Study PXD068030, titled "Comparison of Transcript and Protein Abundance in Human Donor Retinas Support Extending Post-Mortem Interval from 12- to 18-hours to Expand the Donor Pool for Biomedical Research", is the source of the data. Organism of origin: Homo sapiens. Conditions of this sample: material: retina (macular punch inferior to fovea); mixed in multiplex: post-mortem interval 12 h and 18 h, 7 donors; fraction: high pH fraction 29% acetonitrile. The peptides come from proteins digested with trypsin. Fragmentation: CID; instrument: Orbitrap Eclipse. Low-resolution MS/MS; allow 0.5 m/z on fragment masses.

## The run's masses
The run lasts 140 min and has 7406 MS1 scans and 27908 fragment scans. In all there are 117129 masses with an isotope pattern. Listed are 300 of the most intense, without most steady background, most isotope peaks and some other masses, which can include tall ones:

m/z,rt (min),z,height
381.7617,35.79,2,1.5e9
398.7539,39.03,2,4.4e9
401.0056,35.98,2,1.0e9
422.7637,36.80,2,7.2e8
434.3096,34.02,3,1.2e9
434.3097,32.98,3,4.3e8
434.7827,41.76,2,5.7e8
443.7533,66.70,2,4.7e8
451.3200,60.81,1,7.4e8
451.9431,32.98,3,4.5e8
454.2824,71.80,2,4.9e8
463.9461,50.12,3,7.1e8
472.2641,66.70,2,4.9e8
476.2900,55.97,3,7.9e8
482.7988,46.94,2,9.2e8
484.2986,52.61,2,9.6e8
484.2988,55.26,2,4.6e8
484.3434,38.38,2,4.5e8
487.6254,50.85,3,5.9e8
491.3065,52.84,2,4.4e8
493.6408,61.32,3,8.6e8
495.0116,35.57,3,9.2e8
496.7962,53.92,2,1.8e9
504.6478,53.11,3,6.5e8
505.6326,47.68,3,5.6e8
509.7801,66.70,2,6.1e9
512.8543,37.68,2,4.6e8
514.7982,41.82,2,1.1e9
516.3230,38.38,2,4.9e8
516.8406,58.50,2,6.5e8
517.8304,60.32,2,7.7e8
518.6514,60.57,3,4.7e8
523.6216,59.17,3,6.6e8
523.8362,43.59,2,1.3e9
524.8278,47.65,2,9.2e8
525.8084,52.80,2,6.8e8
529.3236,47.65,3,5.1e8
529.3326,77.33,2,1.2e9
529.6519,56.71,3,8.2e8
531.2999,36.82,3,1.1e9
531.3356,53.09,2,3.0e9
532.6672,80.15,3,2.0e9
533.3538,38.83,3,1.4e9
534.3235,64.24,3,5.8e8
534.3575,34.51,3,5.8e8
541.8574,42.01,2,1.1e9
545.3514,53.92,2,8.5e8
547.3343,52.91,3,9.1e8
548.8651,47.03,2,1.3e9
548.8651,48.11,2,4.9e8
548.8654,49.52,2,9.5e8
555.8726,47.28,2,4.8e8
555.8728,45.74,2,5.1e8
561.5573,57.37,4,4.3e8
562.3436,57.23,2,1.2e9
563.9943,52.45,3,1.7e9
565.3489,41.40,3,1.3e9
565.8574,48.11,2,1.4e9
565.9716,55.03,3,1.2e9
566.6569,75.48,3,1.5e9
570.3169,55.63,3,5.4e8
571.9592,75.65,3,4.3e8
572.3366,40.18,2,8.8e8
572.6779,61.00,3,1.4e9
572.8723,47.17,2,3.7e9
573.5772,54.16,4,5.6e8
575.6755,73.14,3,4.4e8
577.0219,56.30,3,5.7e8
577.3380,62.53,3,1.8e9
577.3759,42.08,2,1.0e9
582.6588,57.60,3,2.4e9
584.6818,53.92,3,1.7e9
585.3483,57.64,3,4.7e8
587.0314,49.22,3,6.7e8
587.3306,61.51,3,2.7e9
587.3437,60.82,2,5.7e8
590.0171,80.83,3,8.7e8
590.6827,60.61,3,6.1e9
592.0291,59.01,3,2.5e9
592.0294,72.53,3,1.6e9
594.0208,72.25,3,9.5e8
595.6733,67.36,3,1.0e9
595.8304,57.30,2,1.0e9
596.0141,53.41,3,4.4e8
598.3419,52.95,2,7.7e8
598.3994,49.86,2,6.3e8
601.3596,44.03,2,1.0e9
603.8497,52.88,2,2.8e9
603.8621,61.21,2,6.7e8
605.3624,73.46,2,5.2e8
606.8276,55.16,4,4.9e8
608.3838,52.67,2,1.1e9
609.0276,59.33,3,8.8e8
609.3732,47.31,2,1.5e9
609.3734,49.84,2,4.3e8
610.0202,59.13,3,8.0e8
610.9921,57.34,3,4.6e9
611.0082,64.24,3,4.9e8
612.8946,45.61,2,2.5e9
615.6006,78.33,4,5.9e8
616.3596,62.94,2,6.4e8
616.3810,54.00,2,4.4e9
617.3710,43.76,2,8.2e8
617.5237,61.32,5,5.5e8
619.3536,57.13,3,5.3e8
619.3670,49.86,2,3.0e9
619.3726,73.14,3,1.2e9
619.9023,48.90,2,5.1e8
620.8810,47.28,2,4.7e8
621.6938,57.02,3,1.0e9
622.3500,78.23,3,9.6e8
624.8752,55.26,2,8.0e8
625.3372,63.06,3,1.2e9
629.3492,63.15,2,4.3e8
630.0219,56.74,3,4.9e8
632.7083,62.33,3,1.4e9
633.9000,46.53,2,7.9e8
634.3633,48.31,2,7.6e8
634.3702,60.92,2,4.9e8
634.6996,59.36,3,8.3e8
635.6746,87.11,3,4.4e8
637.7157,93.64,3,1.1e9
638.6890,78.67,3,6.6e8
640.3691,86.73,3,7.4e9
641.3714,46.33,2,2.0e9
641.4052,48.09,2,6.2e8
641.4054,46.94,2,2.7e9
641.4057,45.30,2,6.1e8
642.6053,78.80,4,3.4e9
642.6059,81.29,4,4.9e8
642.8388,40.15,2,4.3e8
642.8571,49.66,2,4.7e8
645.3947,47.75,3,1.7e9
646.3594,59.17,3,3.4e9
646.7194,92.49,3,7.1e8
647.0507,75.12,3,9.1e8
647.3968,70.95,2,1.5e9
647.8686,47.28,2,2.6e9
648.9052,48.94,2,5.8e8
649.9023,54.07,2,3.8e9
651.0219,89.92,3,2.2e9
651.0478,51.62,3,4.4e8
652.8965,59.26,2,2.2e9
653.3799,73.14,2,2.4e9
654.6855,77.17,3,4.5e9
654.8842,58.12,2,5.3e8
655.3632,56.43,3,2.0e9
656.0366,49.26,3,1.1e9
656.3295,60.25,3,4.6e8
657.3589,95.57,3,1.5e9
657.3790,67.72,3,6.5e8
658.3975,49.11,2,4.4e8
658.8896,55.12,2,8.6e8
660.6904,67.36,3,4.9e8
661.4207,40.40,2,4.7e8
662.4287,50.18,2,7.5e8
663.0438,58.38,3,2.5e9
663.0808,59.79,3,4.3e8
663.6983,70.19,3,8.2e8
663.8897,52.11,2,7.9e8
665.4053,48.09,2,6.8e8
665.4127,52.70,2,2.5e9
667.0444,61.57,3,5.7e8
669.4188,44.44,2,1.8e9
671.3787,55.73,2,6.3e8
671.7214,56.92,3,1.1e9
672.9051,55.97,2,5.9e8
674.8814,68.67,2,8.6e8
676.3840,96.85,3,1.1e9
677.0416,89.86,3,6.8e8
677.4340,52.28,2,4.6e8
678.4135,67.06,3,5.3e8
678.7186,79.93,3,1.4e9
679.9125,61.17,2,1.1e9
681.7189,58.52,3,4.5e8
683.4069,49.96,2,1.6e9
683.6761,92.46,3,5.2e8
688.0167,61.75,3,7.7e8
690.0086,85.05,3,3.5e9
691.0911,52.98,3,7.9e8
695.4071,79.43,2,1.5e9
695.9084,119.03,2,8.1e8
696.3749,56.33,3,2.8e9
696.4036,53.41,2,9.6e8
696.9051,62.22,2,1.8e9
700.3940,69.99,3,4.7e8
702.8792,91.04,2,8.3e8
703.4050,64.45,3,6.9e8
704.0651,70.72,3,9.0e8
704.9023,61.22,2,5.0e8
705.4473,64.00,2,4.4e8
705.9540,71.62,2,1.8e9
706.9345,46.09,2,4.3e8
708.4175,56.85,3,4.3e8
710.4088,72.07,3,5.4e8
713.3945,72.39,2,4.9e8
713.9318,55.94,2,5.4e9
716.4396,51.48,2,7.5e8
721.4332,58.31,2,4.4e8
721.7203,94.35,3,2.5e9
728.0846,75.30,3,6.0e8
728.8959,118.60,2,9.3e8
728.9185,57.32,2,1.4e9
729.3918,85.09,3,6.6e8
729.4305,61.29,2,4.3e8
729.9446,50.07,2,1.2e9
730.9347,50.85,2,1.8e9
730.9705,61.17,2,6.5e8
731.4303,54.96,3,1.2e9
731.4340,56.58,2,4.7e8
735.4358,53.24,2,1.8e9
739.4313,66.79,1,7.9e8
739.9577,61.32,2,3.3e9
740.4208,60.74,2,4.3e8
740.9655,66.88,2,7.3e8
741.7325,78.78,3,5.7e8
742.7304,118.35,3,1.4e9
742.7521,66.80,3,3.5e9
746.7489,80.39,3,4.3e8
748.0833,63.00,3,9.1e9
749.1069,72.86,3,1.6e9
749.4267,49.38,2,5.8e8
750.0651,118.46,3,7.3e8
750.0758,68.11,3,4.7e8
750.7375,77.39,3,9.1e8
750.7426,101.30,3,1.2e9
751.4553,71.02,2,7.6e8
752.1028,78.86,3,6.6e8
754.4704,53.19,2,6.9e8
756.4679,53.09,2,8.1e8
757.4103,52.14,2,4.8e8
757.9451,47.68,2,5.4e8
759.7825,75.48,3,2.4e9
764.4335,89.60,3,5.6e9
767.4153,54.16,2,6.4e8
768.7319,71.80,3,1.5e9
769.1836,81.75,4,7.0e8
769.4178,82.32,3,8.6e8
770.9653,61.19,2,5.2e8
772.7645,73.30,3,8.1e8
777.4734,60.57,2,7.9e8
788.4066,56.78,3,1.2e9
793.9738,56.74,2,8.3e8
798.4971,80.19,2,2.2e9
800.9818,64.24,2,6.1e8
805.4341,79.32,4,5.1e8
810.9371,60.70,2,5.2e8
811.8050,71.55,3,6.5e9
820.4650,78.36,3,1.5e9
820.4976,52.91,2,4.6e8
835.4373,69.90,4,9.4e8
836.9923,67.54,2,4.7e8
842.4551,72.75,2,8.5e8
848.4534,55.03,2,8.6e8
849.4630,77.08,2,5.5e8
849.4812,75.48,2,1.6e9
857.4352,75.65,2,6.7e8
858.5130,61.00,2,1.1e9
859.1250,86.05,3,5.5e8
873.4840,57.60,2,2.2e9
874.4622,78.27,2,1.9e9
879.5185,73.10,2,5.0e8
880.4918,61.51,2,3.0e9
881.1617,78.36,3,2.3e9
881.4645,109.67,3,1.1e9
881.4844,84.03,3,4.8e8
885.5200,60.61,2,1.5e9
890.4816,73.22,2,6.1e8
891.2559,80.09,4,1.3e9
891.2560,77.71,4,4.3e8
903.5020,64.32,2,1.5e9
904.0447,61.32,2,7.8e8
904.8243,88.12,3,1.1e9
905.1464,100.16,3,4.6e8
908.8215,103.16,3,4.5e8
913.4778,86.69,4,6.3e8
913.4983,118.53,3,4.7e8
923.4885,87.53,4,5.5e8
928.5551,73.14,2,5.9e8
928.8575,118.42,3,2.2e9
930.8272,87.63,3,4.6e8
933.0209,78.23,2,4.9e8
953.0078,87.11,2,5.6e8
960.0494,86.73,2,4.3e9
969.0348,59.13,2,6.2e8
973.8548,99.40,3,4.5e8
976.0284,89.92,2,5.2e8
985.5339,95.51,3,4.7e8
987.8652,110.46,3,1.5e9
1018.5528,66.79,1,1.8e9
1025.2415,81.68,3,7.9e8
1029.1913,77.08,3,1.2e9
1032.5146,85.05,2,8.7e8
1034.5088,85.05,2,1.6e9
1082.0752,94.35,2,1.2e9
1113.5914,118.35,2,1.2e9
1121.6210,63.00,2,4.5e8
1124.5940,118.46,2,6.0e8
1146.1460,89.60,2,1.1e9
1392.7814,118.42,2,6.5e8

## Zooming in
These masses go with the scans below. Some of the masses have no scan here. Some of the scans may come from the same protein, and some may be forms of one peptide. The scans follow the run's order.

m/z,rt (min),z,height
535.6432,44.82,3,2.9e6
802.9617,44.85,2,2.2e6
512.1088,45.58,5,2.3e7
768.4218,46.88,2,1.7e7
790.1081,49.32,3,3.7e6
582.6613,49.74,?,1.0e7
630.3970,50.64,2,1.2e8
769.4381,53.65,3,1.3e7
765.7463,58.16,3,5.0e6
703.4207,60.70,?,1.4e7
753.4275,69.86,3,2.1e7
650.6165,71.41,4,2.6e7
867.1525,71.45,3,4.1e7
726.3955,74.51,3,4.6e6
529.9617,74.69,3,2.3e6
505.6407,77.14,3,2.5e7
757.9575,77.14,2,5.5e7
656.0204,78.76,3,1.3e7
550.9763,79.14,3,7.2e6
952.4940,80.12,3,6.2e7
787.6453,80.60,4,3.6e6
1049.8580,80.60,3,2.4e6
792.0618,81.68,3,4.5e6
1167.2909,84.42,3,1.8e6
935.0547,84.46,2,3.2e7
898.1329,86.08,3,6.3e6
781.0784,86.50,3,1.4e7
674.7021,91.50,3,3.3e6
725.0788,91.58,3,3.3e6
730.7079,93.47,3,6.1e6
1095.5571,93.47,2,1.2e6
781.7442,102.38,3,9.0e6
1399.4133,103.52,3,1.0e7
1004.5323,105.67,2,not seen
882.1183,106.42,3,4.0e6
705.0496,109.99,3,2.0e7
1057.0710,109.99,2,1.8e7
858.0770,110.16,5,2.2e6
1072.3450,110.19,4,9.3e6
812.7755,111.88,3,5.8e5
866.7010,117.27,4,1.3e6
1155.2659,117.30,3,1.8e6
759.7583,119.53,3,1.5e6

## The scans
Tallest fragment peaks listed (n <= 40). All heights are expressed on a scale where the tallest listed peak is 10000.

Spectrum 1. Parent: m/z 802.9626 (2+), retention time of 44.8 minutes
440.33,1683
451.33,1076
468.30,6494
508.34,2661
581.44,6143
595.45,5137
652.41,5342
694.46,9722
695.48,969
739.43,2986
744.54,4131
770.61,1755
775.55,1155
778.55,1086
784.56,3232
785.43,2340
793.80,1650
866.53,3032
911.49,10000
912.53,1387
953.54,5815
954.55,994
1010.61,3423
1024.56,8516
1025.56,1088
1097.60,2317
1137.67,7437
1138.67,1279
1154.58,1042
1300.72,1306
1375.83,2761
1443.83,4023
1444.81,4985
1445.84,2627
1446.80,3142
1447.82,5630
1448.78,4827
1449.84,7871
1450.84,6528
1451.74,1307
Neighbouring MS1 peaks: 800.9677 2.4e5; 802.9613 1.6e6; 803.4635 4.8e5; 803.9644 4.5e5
Sequence: (+304.21)-YIASGDVSGK(+304.21) (prob. 0.99)
Ions assigned: 451.33 [y1]; 508.34 [y2]; 595.45 [y3]; 694.46 [y4]; 866.53 [y6]; 953.54 [y7]; 1024.56 [y8]; 1137.67 [y9]; 468.30 [b1]; 581.44 [b2]; 652.41 [b3]; 739.43 [b4]; 911.49 [b6]; 1010.61 [b7]; 1097.60 [b8]; 1154.58 [b9]; 778.55 [b5-H2O]; 440.33 [a1]; 793.80 [precursor-H2O^2+]; 695.48 [y4 13C]; 912.53 [b6 13C]; 954.55 [y7 13C]; 1025.56 [y8 13C]; 1138.67 [y9 13C]

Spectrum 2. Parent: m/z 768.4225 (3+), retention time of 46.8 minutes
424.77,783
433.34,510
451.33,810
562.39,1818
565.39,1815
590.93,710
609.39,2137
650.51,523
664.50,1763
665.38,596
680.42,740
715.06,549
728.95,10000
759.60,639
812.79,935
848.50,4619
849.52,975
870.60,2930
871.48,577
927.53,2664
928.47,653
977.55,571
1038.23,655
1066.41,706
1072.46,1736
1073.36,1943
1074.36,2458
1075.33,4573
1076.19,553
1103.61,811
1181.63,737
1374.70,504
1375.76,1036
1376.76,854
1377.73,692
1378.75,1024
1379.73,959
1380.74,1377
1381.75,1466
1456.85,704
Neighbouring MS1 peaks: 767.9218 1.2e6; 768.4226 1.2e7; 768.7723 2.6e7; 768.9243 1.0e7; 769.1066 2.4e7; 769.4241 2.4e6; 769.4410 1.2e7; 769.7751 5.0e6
Sequence: (+304.21)-TISLENC(+57.02)GFEGGGLLK(+304.21) (prob. 0.75) / other (prob. 0.25)
Ions assigned: 451.33 [y1]; 977.55 [y7]; 1181.63 [y9]; 870.60 [b14^2+]; 433.34 [y1-H2O]; 848.50 [y6 or b5]

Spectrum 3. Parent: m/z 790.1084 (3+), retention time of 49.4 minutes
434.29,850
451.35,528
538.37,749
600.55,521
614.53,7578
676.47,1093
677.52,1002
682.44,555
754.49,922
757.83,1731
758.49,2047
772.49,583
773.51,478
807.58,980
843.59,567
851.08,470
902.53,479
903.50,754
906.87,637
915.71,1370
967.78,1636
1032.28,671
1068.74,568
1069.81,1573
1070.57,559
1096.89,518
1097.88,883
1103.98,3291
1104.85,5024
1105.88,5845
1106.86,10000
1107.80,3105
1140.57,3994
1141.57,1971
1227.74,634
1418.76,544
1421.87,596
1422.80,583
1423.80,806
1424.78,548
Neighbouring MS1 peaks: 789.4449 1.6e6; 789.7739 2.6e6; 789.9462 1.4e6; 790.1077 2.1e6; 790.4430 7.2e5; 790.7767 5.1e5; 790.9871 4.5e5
Sequence: (+304.21)-ETFLK(+304.21)PC(+57.02)ESESK(+304.21) at M+1 (prob. 0.99)
Ions assigned: 451.35 [y1]; 538.37 [y2]; 754.49 [y4]; 1140.57 [y7]; 843.59 [y9^2+]; 967.78 [y11^2+]; 434.29 [b1]; 682.44 [b3]; 1227.74 [b5]; 614.53 [b5^2+]; 807.58 [b8^2+]; 851.08 [b9^2+]; 915.71 [b10^2+]; 1141.57 [y7 13C]

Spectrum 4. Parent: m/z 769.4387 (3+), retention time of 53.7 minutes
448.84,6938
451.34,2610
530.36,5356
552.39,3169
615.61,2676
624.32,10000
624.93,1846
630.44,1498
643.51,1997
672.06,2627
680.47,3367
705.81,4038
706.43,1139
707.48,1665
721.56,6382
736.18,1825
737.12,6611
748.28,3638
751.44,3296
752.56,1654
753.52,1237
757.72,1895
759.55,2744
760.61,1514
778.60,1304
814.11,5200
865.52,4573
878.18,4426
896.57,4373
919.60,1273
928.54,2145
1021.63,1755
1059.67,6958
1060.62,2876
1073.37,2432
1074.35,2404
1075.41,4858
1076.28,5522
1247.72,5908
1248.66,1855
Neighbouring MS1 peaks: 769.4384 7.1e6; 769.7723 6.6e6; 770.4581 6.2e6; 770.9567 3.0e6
Sequence: (+304.21)-LLVEHYPEGVNAQTK(+304.21) (prob. 0.99)
Ions assigned: 451.34 [y1]; 552.39 [y2]; 680.47 [y3]; 751.44 [y4]; 865.52 [y5]; 1021.63 [y7]; 1247.72 [y9]; 624.32 [y9^2+]; 705.81 [y10^2+]; 630.44 [b3]; 759.55 [b4]; 896.57 [b5]; 448.84 [b5^2+]; 1059.67 [b6]; 530.36 [b6^2+]; 643.51 [b8^2+]; 672.06 [b9^2+]; 721.56 [b10^2+]; 778.60 [b11^2+]; 814.11 [b12^2+]; 878.18 [b13^2+]; 928.54 [b14^2+]; 615.61 [y9-H2O^2+]; 919.60 [b14-H2O^2+]; 752.56 [y4 13C]; 760.61 [b4 13C]; 1060.62 [b6 13C]; 1248.66 [y9 13C]

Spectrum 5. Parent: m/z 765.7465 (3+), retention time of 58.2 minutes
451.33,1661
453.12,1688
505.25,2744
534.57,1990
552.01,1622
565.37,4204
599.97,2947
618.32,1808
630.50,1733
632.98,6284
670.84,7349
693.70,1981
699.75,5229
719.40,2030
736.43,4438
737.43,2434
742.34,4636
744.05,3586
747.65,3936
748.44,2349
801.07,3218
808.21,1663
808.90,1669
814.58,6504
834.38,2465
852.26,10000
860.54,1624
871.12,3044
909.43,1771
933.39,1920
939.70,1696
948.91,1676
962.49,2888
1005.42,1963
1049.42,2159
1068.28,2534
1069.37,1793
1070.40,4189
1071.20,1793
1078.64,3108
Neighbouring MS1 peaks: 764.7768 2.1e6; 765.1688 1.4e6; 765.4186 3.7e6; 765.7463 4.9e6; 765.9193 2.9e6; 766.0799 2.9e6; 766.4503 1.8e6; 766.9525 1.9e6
Sequence: (+304.21)-LWDSGSSVGEITGHNK(+304.21) (prob. 0.70) / other (prob. 0.30)
Ions assigned: 451.33 [y1]; 565.37 [y2]; 860.54 [y5]; 552.01 [y7^2+]; 939.70 [y15^2+]; 719.40 [b3]

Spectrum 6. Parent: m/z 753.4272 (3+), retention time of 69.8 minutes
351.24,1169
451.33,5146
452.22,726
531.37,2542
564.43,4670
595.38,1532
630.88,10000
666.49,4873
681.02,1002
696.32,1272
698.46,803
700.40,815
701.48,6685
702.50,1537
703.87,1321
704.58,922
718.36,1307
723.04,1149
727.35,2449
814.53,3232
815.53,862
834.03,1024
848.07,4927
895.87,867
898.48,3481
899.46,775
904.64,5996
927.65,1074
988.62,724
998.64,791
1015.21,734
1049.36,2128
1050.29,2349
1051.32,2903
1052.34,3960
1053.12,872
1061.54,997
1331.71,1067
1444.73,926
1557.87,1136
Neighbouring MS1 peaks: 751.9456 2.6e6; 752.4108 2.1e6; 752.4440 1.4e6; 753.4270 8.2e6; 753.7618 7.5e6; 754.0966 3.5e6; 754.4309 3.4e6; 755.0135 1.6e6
Sequence: (+304.21)-YTEAEYQAAILHLK(+304.21) (prob. 0.99)
Ions assigned: 451.33 [y1]; 564.43 [y2]; 701.48 [y3]; 351.24 [y3^2+]; 814.53 [y4]; 927.65 [y5]; 998.64 [y6]; 681.02 [y9^2+]; 698.46 [b3]; 898.48 [b5]; 1061.54 [b6]; 531.37 [b6^2+]; 595.38 [b7^2+]; 630.88 [b8^2+]; 1331.71 [b9]; 666.49 [b9^2+]; 1444.73 [b10]; 723.04 [b10^2+]; 1557.87 [b11]; 848.07 [b12^2+]; 904.64 [b13^2+]; 452.22 [y1 13C]; 702.50 [y3 13C]; 815.53 [y4 13C]; 899.46 [b5 13C]

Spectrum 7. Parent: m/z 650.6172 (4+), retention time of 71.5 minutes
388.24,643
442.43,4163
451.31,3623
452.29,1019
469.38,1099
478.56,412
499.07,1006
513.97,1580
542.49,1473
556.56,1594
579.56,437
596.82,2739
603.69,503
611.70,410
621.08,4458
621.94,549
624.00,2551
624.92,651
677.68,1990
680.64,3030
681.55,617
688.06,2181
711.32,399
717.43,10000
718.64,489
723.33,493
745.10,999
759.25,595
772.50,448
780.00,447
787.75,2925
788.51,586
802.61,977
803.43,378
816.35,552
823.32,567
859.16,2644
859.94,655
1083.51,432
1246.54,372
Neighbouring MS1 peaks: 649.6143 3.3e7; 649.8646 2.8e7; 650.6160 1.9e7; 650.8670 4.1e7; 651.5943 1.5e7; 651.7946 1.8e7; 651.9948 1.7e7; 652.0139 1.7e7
Sequence: (+304.21)-SDPTSYAGYIEDLK(+304.21)K(+304.21) (prob. 0.99)
Ions assigned: 451.31 [y1]; 442.43 [y2^2+]; 499.07 [y3^2+]; 556.56 [y4^2+]; 621.08 [y5^2+]; 677.68 [y6^2+]; 759.25 [y7^2+]; 787.75 [y8^2+]; 823.32 [y9^2+]; 513.97 [b7^2+]; 1083.51 [b8]; 542.49 [b8^2+]; 1246.54 [b9]; 624.00 [b9^2+]; 680.64 [b10^2+]; 745.10 [b11^2+]; 802.61 [b12^2+]; 859.16 [b13^2+]; 452.29 [y1 13C]

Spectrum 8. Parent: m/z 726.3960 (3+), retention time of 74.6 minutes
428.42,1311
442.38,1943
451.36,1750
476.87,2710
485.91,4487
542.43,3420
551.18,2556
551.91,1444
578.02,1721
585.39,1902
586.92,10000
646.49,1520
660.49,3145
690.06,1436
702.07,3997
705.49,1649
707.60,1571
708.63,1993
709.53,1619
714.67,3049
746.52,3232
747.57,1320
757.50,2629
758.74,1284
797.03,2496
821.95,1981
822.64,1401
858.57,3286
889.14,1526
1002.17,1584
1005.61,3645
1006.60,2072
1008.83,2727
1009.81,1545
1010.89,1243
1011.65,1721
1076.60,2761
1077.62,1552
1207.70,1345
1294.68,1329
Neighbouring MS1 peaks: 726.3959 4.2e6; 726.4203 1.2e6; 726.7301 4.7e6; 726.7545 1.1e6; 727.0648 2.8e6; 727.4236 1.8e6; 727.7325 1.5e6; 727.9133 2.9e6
Sequence: (+304.21)-VLNDHSMAFTGDALLIR (prob. 0.99)
Ions assigned: 585.39 [y5]; 757.50 [y7]; 858.57 [y8]; 1005.61 [y9]; 1076.60 [y10]; 1207.70 [y11]; 1294.68 [y12]; 746.52 [b4]; 442.38 [b5^2+]; 485.91 [b6^2+]; 586.92 [b8^2+]; 660.49 [b9^2+]; 797.03 [b12^2+]; 889.14 [b14^2+]; 1002.17 [b16^2+]; 707.60 [y13-H2O^2+]; 821.95 [y15-H2O^2+]; 578.02 [b8-H2O^2+]; 702.07 [b10-H2O^2+]; 747.57 [b4 13C]; 1006.60 [y9 13C]; 1077.62 [y10 13C]

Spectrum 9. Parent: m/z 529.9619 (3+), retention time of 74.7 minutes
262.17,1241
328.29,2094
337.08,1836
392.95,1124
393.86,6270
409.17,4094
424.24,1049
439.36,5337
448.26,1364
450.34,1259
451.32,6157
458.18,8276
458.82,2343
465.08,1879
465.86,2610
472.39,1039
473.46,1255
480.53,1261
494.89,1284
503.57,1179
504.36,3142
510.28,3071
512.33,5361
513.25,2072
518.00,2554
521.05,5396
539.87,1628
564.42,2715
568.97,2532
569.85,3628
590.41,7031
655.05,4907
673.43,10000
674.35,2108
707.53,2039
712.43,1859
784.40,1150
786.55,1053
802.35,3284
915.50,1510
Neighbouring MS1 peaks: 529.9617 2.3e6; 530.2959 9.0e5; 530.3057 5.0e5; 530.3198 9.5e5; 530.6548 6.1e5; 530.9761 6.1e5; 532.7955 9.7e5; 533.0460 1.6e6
Sequence: (+304.21)-PVTALEYTFSR (prob. 0.99)
Ions assigned: 262.17 [y2]; 409.17 [y3]; 510.28 [y4]; 337.08 [y5^2+]; 802.35 [y6]; 786.55 [b5]; 393.86 [b5^2+]; 539.87 [b7^2+]; 590.41 [b8^2+]; 707.53 [b10^2+]; 784.40 [y6-H2O]; 655.05 [b9-H2O^2+]; 458.18 [y7^2+ or b6^2+]; 673.43 [b4 or y5]; 915.50 [y7 or b6]

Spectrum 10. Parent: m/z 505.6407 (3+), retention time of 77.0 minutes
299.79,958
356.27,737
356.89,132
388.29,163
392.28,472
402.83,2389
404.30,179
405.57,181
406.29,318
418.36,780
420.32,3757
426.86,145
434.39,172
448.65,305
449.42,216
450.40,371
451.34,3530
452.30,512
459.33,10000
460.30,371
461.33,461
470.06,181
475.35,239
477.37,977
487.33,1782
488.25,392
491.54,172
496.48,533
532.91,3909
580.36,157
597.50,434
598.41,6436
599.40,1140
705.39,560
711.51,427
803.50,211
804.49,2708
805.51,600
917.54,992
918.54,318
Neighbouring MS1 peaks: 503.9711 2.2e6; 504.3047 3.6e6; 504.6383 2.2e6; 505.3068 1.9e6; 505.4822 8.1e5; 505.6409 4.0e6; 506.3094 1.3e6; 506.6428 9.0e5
Sequence: (+304.21)-N(+0.98)GLDVLFK(+304.21) (prob. 0.98)
Ions assigned: 451.34 [y1]; 598.41 [y2]; 299.79 [y2^2+]; 711.51 [y3]; 356.27 [y3^2+]; 420.32 [b1]; 477.37 [b2]; 705.39 [b4]; 804.49 [b5]; 402.83 [b5^2+]; 917.54 [b6]; 532.91 [b7^2+]; 450.40 [b6-H2O^2+]; 392.28 [a1]; 459.33 [b6^2+ or b2-H2O]; 452.30 [y1 13C]; 599.40 [y2 13C]; 805.51 [b5 13C]; 918.54 [b6 13C]

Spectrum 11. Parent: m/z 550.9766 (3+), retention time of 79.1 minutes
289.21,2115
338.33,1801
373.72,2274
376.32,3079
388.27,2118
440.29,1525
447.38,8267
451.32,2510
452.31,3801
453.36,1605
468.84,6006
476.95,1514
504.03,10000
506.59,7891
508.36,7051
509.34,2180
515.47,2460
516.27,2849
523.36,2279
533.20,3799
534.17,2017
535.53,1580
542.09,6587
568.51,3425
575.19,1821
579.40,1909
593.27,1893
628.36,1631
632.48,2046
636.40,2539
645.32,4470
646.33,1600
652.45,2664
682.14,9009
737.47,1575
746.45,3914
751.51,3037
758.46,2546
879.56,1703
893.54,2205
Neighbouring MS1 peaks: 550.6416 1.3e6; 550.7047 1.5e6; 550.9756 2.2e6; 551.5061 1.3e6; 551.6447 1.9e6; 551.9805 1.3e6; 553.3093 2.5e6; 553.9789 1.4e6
Sequence: (+304.21)-ELQAFLEQVNR (prob. 0.90)
Ions assigned: 289.21 [y2]; 388.27 [y3]; 516.27 [y4]; 645.32 [y5]; 758.46 [y6]; 746.45 [b4]; 893.54 [b5]; 447.38 [b5^2+]; 504.03 [b6^2+]; 568.51 [b7^2+]; 632.48 [b8^2+]; 682.14 [b9^2+]; 628.36 [y5-NH3]; 646.33 [y5 13C]

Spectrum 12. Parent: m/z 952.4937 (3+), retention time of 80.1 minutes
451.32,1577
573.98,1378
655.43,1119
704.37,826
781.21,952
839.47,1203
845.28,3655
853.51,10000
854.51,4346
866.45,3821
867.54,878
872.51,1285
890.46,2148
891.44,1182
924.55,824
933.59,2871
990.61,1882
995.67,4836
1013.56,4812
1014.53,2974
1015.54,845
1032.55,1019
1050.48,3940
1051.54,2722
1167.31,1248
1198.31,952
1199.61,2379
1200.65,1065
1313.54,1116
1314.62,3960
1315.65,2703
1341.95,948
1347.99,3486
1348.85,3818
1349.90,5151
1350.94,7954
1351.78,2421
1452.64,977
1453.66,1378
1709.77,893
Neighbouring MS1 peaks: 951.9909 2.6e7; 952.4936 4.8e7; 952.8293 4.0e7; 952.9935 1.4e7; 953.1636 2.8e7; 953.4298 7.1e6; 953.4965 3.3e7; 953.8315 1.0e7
Sequence: (+304.21)-GVILTSDRPGVFSAGLDLTEMC(+57.02)GR (prob. 0.90)
Ions assigned: 866.45 [y7]; 655.43 [y12^2+]; 1709.77 [y16]; 933.59 [y17^2+]; 1198.31 [y22^2+]; 990.61 [b7]; 573.98 [b8^2+]; 995.67 [b17^2+]; 1167.31 [b20^2+]; 924.55 [y17-H2O^2+]; 872.51 [b15-H2O^2+]; 867.54 [y7 13C]

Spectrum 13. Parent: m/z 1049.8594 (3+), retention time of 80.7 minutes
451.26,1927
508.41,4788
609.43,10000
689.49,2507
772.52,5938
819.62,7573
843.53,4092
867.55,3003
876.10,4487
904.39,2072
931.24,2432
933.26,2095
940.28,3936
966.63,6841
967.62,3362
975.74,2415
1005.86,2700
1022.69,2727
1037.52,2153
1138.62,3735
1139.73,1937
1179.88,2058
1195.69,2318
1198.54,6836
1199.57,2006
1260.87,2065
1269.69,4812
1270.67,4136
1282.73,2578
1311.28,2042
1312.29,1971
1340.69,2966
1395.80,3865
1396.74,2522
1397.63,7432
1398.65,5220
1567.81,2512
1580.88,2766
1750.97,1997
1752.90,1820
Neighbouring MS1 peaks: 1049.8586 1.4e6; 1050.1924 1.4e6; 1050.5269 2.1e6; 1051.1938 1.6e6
Sequence: (+304.21)-QAFTDVATGSLGQGLGAAC(+47.98)GM(+15.99)AYTGK(+304.21) (prob. 0.85) / other (prob. 0.15)
Ions assigned: 451.26 [y1]; 508.41 [y2]; 609.43 [y3]; 772.52 [y4]; 843.53 [y5]; 1269.69 [y9]; 1340.69 [y10]; 1397.63 [y11]; 1567.81 [y13]; 1752.90 [y15]; 1005.86 [y18^2+]; 867.55 [b5]; 966.63 [b6]; 1037.52 [b7]; 1138.62 [b8]; 1195.69 [b9]; 1282.73 [b10]; 1395.80 [b11]; 1580.88 [b13]; 819.62 [b14^2+]; 1750.97 [b15]; 876.10 [b15^2+]; 904.39 [b16^2+]; 940.28 [b17^2+]; 975.74 [b18^2+]; 931.24 [b17-H2O^2+]; 1179.88 [b22-H2O^2+]; 1198.54 [y8 or y22^2+]; 967.62 [b6 13C]; 1139.73 [b8 13C]; 1270.67 [y9 13C]; 1396.74 [b11 13C]; 1398.65 [y11 13C]

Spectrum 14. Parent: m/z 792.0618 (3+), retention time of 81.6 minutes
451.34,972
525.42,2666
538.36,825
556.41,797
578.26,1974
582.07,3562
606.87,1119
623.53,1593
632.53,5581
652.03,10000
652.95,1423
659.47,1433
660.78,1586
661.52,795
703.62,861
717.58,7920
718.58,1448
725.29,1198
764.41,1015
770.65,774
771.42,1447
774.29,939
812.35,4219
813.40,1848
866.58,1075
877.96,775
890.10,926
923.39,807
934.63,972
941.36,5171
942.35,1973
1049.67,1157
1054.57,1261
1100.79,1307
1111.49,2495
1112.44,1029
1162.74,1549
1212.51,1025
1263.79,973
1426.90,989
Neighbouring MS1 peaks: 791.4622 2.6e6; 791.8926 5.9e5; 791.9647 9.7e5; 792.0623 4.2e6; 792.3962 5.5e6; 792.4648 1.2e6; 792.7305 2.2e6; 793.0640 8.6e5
Sequence: (+304.21)-LLQFQDLTGIESM(+15.99)DQC(+57.02)R (prob. 0.99)
Ions assigned: 578.26 [y4]; 725.29 [y5]; 812.35 [y6]; 941.36 [y7]; 1054.57 [y8]; 1111.49 [y9]; 556.41 [y9^2+]; 1212.51 [y10]; 606.87 [y10^2+]; 659.47 [b3]; 934.63 [b5]; 1049.67 [b6]; 525.42 [b6^2+]; 1162.74 [b7]; 582.07 [b7^2+]; 1263.79 [b8]; 632.53 [b8^2+]; 660.78 [b9^2+]; 717.58 [b10^2+]; 1100.79 [b16^2+]; 923.39 [y7-H2O]; 623.53 [b8-H2O^2+]; 652.03 [b9-H2O^2+]; 890.10 [b13-H2O^2+]; 813.40 [y6 13C]; 942.35 [y7 13C]; 1112.44 [y9 13C]

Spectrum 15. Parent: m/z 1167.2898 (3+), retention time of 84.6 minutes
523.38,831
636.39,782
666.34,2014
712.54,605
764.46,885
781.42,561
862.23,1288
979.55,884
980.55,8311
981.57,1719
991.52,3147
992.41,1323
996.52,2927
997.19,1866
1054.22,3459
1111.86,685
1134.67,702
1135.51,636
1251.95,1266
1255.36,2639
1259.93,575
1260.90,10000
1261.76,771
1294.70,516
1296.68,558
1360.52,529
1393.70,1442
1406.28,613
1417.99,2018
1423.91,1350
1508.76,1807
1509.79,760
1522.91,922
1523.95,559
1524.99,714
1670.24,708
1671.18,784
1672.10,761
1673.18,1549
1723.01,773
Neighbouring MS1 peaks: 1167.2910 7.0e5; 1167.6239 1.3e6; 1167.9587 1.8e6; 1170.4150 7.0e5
Sequence: (+304.21)-FAIQTDPNSN(+0.98)DGLVTVVK(+304.21)PIDFETNR (prob. 0.90) / (+304.21)-FAIQTDPN(+0.98)SNDGLVTVVK(+304.21)PIDFETNR (prob. 0.05)
Ions assigned (best match): 666.34 [y5]; 781.42 [y6]; 991.52 [y8]; 1423.91 [y9]; 712.54 [y9^2+]; 1522.91 [y10]; 1723.01 [y12]; 862.23 [y12^2+]; 996.52 [y15^2+]; 1054.22 [y16^2+]; 1111.86 [y17^2+]; 1260.90 [y20^2+]; 1524.99 [y25^2+]; 523.38 [b2]; 636.39 [b3]; 764.46 [b4]; 980.55 [b6]; 1393.70 [b10]; 1508.76 [b11]; 1255.36 [b18^2+]; 1417.99 [b21^2+]; 1251.95 [y20-H2O^2+]; 1294.70 [b19-H2O^2+]; 981.57 [b6 13C]; 992.41 [y8 13C]; 1509.79 [b11 13C]; 1523.95 [y10 13C]

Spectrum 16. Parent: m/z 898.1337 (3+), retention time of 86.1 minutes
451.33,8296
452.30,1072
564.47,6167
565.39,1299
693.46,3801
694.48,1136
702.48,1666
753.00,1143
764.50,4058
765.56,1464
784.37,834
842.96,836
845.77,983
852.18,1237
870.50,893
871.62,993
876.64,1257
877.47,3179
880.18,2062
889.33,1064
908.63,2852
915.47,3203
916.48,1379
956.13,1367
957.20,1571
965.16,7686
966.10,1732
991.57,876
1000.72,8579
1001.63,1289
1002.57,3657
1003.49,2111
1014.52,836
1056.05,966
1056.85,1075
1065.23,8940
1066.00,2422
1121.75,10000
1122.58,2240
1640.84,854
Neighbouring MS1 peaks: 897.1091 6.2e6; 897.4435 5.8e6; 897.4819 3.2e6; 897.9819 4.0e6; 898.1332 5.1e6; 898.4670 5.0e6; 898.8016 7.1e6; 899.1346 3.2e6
Sequence: (+304.21)-SFNMMSPTGDNSELLAEIK(+304.21) (prob. 0.90)
Ions assigned: 451.33 [y1]; 564.47 [y2]; 693.46 [y3]; 764.50 [y4]; 877.47 [y5]; 889.33 [y14^2+]; 784.37 [b4]; 915.47 [b5]; 1002.57 [b6]; 852.18 [b13^2+]; 908.63 [b14^2+]; 965.16 [b15^2+]; 1000.72 [b16^2+]; 1065.23 [b17^2+]; 1121.75 [b18^2+]; 842.96 [b13-H2O^2+]; 956.13 [b15-H2O^2+]; 991.57 [b16-H2O^2+]; 1056.05 [b17-H2O^2+]; 452.30 [y1 13C]; 565.39 [y2 13C]; 694.48 [y3 13C]; 765.56 [y4 13C]; 916.48 [b5 13C]; 1003.49 [b6 13C]

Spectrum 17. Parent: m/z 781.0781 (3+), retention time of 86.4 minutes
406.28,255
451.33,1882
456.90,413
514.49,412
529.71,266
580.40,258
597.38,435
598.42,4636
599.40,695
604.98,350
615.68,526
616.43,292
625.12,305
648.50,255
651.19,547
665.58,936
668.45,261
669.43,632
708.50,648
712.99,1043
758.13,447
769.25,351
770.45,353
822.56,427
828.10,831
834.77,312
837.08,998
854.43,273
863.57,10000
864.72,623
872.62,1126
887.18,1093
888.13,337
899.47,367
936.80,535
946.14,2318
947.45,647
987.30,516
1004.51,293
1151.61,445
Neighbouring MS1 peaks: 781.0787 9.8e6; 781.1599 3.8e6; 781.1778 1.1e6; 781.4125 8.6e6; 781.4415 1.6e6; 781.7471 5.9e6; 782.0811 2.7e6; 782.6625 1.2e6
Sequence: (+304.21)-TPDTDLGFGSFETAFK(+304.21) (prob. 0.99)
Ions assigned: 451.33 [y1]; 598.42 [y2]; 770.45 [y4]; 899.47 [y5]; 406.28 [b1]; 947.45 [b6]; 1004.51 [b7]; 1151.61 [b8]; 604.98 [b9^2+]; 648.50 [b10^2+]; 837.08 [b13^2+]; 872.62 [b14^2+]; 946.14 [b15^2+]; 580.40 [y2-H2O]; 712.99 [b11-H2O^2+]; 828.10 [b13-H2O^2+]; 863.57 [b14-H2O^2+]; 599.40 [y2 13C]

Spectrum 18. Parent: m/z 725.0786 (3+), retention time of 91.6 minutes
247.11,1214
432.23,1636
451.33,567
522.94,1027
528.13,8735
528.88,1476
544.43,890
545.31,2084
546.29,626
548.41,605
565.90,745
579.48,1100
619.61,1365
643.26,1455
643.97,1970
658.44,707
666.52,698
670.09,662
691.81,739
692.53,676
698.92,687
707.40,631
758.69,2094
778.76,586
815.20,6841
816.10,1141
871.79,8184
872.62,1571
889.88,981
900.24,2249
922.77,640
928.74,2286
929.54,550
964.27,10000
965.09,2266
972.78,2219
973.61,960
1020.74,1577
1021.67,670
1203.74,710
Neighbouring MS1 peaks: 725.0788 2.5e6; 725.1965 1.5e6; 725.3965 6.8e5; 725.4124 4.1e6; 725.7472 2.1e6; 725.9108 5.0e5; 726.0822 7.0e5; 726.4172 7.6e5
Sequence: no peptide assigned

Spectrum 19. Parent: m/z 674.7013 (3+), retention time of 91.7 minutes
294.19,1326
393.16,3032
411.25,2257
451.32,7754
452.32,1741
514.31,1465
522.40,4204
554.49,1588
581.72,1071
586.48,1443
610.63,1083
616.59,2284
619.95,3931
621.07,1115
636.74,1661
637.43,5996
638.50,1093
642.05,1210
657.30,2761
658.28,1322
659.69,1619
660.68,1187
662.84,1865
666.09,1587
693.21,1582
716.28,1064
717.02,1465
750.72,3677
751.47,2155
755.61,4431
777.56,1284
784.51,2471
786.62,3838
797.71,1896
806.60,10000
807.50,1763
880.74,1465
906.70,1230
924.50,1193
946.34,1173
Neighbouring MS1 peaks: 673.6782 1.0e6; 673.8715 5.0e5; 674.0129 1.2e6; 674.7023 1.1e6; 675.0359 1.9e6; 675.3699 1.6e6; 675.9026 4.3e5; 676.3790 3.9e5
Sequence: no peptide assigned

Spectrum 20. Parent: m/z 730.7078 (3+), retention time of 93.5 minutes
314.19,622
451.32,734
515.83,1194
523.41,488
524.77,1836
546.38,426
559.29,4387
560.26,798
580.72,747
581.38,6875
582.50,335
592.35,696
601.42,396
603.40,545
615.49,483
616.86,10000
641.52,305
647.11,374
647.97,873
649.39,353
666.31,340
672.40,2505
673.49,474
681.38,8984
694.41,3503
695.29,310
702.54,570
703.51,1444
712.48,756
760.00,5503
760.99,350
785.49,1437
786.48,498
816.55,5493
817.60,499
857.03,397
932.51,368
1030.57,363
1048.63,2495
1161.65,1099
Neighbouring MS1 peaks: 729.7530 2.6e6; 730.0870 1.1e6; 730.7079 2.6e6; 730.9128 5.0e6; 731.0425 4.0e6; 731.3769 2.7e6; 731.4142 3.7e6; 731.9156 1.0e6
Sequence: (+304.21)-DYEGYLC(+57.02)SLLLPAESR (prob. 0.90)
Ions assigned: 559.29 [y5]; 672.40 [y6]; 785.49 [y7]; 712.48 [b3]; 932.51 [b5]; 647.11 [b8^2+]; 703.51 [b9^2+]; 760.00 [b10^2+]; 816.55 [b11^2+]; 702.54 [y12-H2O^2+]; 694.41 [b9-H2O^2+ or b3-H2O]; 560.26 [y5 13C]; 673.49 [y6 13C]; 786.48 [y7 13C]

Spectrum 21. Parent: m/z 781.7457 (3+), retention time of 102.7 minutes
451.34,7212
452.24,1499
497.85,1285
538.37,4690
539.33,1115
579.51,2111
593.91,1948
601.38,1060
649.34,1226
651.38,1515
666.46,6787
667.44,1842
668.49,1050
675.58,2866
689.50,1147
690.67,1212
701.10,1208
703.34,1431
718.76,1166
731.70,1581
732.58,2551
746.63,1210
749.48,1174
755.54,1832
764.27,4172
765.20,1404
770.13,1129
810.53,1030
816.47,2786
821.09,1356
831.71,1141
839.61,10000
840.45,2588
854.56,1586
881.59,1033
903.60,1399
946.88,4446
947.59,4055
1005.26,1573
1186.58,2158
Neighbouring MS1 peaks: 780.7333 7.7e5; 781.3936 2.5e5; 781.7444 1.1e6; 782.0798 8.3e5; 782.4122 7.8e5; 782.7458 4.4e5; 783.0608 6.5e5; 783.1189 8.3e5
Sequence: NM(+15.99)AEQIIQEIYSQIQSK(+304.21) (prob. 0.90)
Ions assigned: 451.34 [y1]; 538.37 [y2]; 666.46 [y3]; 497.85 [y6^2+]; 579.51 [y7^2+]; 764.27 [y10^2+]; 821.09 [y11^2+]; 703.34 [b6]; 816.47 [b7]; 1186.58 [b10]; 593.91 [b10^2+]; 675.58 [b11^2+]; 718.76 [b12^2+]; 839.61 [b14^2+]; 903.60 [b15^2+]; 946.88 [b16^2+]; 755.54 [y10-H2O^2+]; 452.24 [y1 13C]; 539.33 [y2 13C]; 667.44 [y3 13C]

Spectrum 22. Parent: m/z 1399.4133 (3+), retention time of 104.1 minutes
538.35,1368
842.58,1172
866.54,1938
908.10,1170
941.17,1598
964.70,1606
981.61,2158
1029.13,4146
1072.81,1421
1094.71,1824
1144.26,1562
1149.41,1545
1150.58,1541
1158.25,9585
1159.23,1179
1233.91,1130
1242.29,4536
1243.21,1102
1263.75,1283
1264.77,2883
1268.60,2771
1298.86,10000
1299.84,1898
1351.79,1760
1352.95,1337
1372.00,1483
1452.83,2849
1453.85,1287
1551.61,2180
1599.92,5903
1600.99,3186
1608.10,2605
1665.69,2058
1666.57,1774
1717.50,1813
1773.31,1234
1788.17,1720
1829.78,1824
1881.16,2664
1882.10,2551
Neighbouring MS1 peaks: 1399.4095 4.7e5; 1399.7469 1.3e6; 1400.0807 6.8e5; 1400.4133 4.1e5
Sequence: (+304.21)-K(+304.21)TTDEELEEMLESGNPAIFTSGIIDSQISK(+304.21) at M+1 (prob. 0.98)
Ions assigned: 538.35 [y2]; 866.54 [y5]; 981.61 [y6]; 1094.71 [y7]; 1264.77 [y9]; 1351.79 [y10]; 1452.83 [y11]; 1599.92 [y12]; 1881.16 [y15]; 941.17 [y15^2+]; 842.58 [b9^2+]; 908.10 [b10^2+]; 964.70 [b11^2+]; 1029.13 [b12^2+]; 1072.81 [b13^2+]; 1158.25 [b15^2+]; 1242.29 [b17^2+]; 1298.86 [b18^2+]; 1551.61 [b23^2+]; 1608.10 [b24^2+]; 1665.69 [b25^2+]; 1773.31 [b27^2+]; 1829.78 [b28^2+]; 1352.95 [y10 13C]; 1453.85 [y11 13C]; 1600.99 [y12 13C]; 1882.10 [y15 13C]

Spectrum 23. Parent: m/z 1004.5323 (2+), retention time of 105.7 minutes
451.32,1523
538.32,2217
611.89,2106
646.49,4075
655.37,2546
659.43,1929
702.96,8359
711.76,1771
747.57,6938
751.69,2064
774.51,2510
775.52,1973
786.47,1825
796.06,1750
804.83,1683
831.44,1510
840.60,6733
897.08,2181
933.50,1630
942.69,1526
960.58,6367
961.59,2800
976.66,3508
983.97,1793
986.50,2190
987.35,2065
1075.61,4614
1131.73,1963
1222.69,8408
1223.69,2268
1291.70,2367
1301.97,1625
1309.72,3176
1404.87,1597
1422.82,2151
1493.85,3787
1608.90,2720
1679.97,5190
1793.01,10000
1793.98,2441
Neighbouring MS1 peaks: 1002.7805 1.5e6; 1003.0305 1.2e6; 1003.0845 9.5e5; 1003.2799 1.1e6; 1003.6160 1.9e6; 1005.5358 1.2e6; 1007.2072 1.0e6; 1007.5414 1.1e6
Sequence: no peptide assigned

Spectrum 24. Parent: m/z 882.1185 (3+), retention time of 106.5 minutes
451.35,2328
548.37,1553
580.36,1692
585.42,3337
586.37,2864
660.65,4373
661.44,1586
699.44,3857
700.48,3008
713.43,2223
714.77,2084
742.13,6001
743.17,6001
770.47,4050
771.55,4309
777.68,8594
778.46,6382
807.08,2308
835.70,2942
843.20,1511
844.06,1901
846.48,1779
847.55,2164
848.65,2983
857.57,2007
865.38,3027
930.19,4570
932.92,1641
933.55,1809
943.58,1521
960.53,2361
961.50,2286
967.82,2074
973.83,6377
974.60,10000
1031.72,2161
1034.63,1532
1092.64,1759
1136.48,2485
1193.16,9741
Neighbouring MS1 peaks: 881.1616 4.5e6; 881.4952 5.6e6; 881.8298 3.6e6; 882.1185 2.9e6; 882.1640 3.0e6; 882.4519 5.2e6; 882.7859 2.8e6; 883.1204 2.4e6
Sequence: (+304.21)-GWEVVESDLYAMNFNPIISR (prob. 0.90)
Ions assigned: 585.42 [y5]; 699.44 [y6]; 846.48 [y7]; 960.53 [y8]; 548.37 [b2]; 742.13 [b10^2+]; 843.20 [b12^2+]; 973.83 [b14^2+]; 943.58 [y8-NH3]; 857.57 [b5-H2O]; 847.55 [a5]; 777.68 [y13^2+ or b11^2+]

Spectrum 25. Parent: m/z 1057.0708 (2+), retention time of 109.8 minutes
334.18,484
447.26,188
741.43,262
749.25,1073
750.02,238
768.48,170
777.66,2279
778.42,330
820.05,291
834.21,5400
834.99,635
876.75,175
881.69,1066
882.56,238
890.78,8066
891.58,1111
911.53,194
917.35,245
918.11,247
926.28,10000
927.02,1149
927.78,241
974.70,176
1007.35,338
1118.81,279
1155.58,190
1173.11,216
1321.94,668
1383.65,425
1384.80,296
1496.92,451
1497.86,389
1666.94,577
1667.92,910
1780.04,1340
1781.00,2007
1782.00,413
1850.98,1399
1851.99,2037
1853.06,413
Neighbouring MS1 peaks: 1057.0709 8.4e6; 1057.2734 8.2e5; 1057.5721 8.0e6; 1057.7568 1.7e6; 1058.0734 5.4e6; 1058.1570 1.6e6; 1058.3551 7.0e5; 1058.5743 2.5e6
Sequence: (+304.21)-YC(+57.02)IGLNETQLGIIAPF (prob. 0.90)
Ions assigned: 334.18 [y3]; 447.26 [y4]; 741.43 [b3]; 911.53 [b5]; 1383.65 [b9]; 1496.92 [b10]; 1666.94 [b12]; 1780.04 [b13]; 1850.98 [b14]; 1384.80 [b9 13C]; 1497.86 [b10 13C]

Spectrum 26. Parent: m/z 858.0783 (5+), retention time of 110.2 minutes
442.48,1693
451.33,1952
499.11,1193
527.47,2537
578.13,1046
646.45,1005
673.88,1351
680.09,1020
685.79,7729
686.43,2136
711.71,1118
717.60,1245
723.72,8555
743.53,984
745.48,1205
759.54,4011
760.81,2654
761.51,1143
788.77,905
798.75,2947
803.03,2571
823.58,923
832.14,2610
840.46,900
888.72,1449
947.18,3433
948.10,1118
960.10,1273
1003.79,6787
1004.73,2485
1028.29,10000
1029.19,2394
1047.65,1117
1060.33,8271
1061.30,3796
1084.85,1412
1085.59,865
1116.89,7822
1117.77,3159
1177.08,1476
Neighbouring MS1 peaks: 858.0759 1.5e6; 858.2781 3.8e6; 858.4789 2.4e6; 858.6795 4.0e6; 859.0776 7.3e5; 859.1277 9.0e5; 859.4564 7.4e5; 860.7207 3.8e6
Sequence: (+304.21)-VLELPYQGEELSMVILLPDDIEDESTGLK(+304.21)K(+304.21) (prob. 0.99)
Ions assigned: 451.33 [y1]; 442.48 [y2^2+]; 499.11 [y3^2+]; 527.47 [y4^2+]; 578.13 [y5^2+]; 743.53 [y8^2+]; 1084.85 [y14^2+]; 646.45 [b3]; 759.54 [b4]; 947.18 [b14^2+]; 1003.79 [b15^2+]; 1060.33 [b16^2+]; 1116.89 [b17^2+]; 832.14 [y17^3+ or b12^2+]; 1028.29 [y13^2+ or y22^3+]

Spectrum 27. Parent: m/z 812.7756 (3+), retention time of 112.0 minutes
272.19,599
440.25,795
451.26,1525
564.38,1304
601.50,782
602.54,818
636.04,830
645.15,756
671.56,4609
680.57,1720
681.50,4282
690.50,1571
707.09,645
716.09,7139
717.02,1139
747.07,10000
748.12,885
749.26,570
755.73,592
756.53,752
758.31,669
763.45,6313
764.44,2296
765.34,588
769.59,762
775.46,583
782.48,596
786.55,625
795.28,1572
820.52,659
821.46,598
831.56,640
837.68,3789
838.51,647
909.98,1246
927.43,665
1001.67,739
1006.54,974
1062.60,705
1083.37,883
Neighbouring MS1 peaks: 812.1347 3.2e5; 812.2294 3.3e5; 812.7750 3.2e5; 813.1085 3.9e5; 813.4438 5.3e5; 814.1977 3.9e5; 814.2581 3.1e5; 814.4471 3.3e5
Sequence: (+304.21)-LLDELLAESAAWGPPEPAPR (prob. 0.90)
Ions assigned: 272.19 [y2]; 440.25 [y4]; 763.45 [y7]; 820.52 [y8]; 1006.54 [y9]; 831.56 [y16^2+]; 775.46 [b4]; 1001.67 [b6]; 680.57 [b10^2+]; 716.09 [b11^2+]; 837.68 [b13^2+]; 1083.37 [b18^2+]; 671.56 [b10-H2O^2+]; 707.09 [b11-H2O^2+]; 764.44 [y7 13C]

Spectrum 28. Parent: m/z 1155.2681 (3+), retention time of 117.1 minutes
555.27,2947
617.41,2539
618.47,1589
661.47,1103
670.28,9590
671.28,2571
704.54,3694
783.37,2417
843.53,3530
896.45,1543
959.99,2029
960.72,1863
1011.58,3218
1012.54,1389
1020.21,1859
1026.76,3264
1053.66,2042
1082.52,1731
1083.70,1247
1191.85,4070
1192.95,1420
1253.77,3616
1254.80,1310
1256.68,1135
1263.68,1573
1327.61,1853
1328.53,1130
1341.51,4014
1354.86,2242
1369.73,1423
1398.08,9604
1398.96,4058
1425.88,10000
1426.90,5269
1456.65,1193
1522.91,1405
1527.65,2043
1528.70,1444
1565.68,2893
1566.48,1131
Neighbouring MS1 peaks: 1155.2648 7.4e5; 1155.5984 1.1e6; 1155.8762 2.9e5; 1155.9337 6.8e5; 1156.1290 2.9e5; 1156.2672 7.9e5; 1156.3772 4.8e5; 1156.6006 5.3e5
Sequence: (+304.21)-IAGAPEPLTVTAPSLTIAENMADLIDGYC(+57.02)R (prob. 0.99)
Ions assigned: 555.27 [y4]; 670.28 [y5]; 783.37 [y6]; 896.45 [y7]; 1011.58 [y8]; 1082.52 [y9]; 1327.61 [y11]; 1456.65 [y12]; 1527.65 [y13]; 1020.21 [y18^2+]; 617.41 [b4]; 843.53 [b6]; 1053.66 [b8]; 1253.77 [b10]; 1354.86 [b11]; 1425.88 [b12]; 1522.91 [b13]; 1191.85 [b21^2+]; 1341.51 [b24^2+]; 1398.08 [b25^2+]; 1565.68 [b28^2+]; 671.28 [y5 13C]; 1012.54 [y8 13C]; 1083.70 [y9 13C]; 1254.80 [b10 13C]; 1328.53 [y11 13C]; 1426.90 [b12 13C]; 1528.70 [y13 13C]

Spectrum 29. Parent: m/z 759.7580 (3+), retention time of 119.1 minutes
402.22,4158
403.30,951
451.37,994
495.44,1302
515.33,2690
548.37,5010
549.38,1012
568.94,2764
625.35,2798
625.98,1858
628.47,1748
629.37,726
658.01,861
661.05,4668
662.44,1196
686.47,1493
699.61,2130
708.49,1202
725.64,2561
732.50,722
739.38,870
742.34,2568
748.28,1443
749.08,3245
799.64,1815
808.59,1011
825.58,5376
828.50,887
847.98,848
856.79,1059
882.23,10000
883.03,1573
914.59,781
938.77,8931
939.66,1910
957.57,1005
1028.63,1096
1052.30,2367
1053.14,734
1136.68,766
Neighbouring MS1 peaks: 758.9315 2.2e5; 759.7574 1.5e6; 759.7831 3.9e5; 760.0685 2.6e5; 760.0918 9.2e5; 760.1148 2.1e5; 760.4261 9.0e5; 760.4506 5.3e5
Sequence: (+304.21)-AVWAEAGFLAEAELLNLR (prob. 0.99)
Ions assigned: 402.22 [y3]; 515.33 [y4]; 628.47 [y5]; 828.50 [y7]; 957.57 [y8]; 1028.63 [y9]; 732.50 [b4]; 495.44 [b7^2+]; 1136.68 [b8]; 625.35 [b9^2+]; 661.05 [b10^2+]; 725.64 [b11^2+]; 825.58 [b13^2+]; 882.23 [b14^2+]; 938.77 [b15^2+]; 1052.30 [b17^2+]; 739.38 [y6-H2O]; 914.59 [b6-H2O]; 403.30 [y3 13C]; 629.37 [y5 13C]

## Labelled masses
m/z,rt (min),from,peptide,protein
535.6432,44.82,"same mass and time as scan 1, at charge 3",(+304.21)-YIASGDVSGK(+304.21),WDR1
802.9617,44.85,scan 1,(+304.21)-YIASGDVSGK(+304.21),WDR1
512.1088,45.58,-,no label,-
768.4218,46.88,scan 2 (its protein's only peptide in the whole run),(+304.21)-TISLENC(+57.02)GFEGGGLLK(+304.21) (uncertain),"PRR14L, if the peptide is right (rests on one peptide)"
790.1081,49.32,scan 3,(+304.21)-ETFLK(+304.21)PC(+57.02)ESESK(+304.21) at M+1,FMN1
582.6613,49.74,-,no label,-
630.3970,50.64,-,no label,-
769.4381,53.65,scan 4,(+304.21)-LLVEHYPEGVNAQTK(+304.21),ESPN
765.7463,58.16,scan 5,(+304.21)-LWDSGSSVGEITGHNK(+304.21) (uncertain),"WDR1, if the peptide is right"
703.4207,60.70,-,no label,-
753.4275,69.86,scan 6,(+304.21)-YTEAEYQAAILHLK(+304.21),FMN1
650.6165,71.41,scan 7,(+304.21)-SDPTSYAGYIEDLK(+304.21)K(+304.21),ATP1B3
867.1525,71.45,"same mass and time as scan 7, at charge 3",(+304.21)-SDPTSYAGYIEDLK(+304.21)K(+304.21),ATP1B3
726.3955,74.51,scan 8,(+304.21)-VLNDHSMAFTGDALLIR,ETHE1
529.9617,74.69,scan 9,(+304.21)-PVTALEYTFSR,ATP1B3
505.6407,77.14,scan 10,(+304.21)-N(+0.98)GLDVLFK(+304.21),SLC25A11
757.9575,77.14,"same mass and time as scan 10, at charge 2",(+304.21)-N(+0.98)GLDVLFK(+304.21),SLC25A11
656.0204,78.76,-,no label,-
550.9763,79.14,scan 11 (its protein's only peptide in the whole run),(+304.21)-ELQAFLEQVNR,MTCL1 (rests on one peptide)
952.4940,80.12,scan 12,(+304.21)-GVILTSDRPGVFSAGLDLTEMC(+57.02)GR,ECI1
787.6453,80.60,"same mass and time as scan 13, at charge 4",(+304.21)-QAFTDVATGSLGQGLGAAC(+47.98)GM(+15.99)AYTGK(+304.21),TKT
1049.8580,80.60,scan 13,(+304.21)-QAFTDVATGSLGQGLGAAC(+47.98)GM(+15.99)AYTGK(+304.21),TKT
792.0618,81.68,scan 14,(+304.21)-LLQFQDLTGIESM(+15.99)DQC(+57.02)R,FAF2
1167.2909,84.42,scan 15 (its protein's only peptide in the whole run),(+304.21)-FAIQTDPNSN(+0.98)DGLVTVVK(+304.21)PIDFETNR (site uncertain),CDH2 (rests on one peptide)
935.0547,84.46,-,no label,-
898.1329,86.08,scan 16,(+304.21)-SFNMMSPTGDNSELLAEIK(+304.21),ESPN
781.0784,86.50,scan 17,(+304.21)-TPDTDLGFGSFETAFK(+304.21),FMN1
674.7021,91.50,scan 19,no label,-
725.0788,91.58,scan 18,no label,-
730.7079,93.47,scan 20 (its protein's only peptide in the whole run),(+304.21)-DYEGYLC(+57.02)SLLLPAESR,NDUFAF6 (rests on one peptide)
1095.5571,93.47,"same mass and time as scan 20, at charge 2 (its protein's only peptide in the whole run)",(+304.21)-DYEGYLC(+57.02)SLLLPAESR,NDUFAF6 (rests on one peptide)
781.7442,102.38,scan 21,NM(+15.99)AEQIIQEIYSQIQSK(+304.21),TKT
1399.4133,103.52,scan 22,(+304.21)-K(+304.21)TTDEELEEMLESGNPAIFTSGIIDSQISK(+304.21) at M+1,STX3
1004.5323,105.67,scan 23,no label,-
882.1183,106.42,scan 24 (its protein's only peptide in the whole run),(+304.21)-GWEVVESDLYAMNFNPIISR,NQO1 (rests on one peptide)
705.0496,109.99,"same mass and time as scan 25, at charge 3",(+304.21)-YC(+57.02)IGLNETQLGIIAPF,ECI1
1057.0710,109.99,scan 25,(+304.21)-YC(+57.02)IGLNETQLGIIAPF,ECI1
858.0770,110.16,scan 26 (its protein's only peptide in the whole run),(+304.21)-VLELPYQGEELSMVILLPDDIEDESTGLK(+304.21)K(+304.21),SERPINB1 (rests on one peptide)
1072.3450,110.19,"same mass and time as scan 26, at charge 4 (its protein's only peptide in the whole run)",(+304.21)-VLELPYQGEELSMVILLPDDIEDESTGLK(+304.21)K(+304.21),SERPINB1 (rests on one peptide)
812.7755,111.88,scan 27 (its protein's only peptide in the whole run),(+304.21)-LLDELLAESAAWGPPEPAPR,CYS1 (rests on one peptide)
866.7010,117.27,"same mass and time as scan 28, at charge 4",(+304.21)-IAGAPEPLTVTAPSLTIAENMADLIDGYC(+57.02)R,PTK2
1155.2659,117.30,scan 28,(+304.21)-IAGAPEPLTVTAPSLTIAENMADLIDGYC(+57.02)R,PTK2
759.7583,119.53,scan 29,(+304.21)-AVWAEAGFLAEAELLNLR,TKT

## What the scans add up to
- Scans 3, 6 and 17: 3 peptides of Formin-1 (FMN1, Q68DA7). These scans cover residues 243-258, 717-730 and 810-821 of its 1419 residues.
- Scans 4 and 16: 2 peptides of Espin (ESPN, B1AK53). These scans cover residues 156-170 and 642-660 of its 854 residues.
- Scans 7 and 9: 2 peptides of Sodium/potassium-transporting ATPase subunit beta-3 (ATP1B3, P54709). These scans cover residues 87-112 of its 279 residues.
- Scans 12 and 25: 2 peptides of Enoyl-CoA delta isomerase 1, mitochondrial (ECI1, P42126). These scans cover residues 93-116 and 172-187 of its 302 residues.
- Scans 13, 21 and 29: 3 peptides of Transketolase (TKT, P29401). These scans cover residues 84-101, 115-140 and 265-281 of its 623 residues.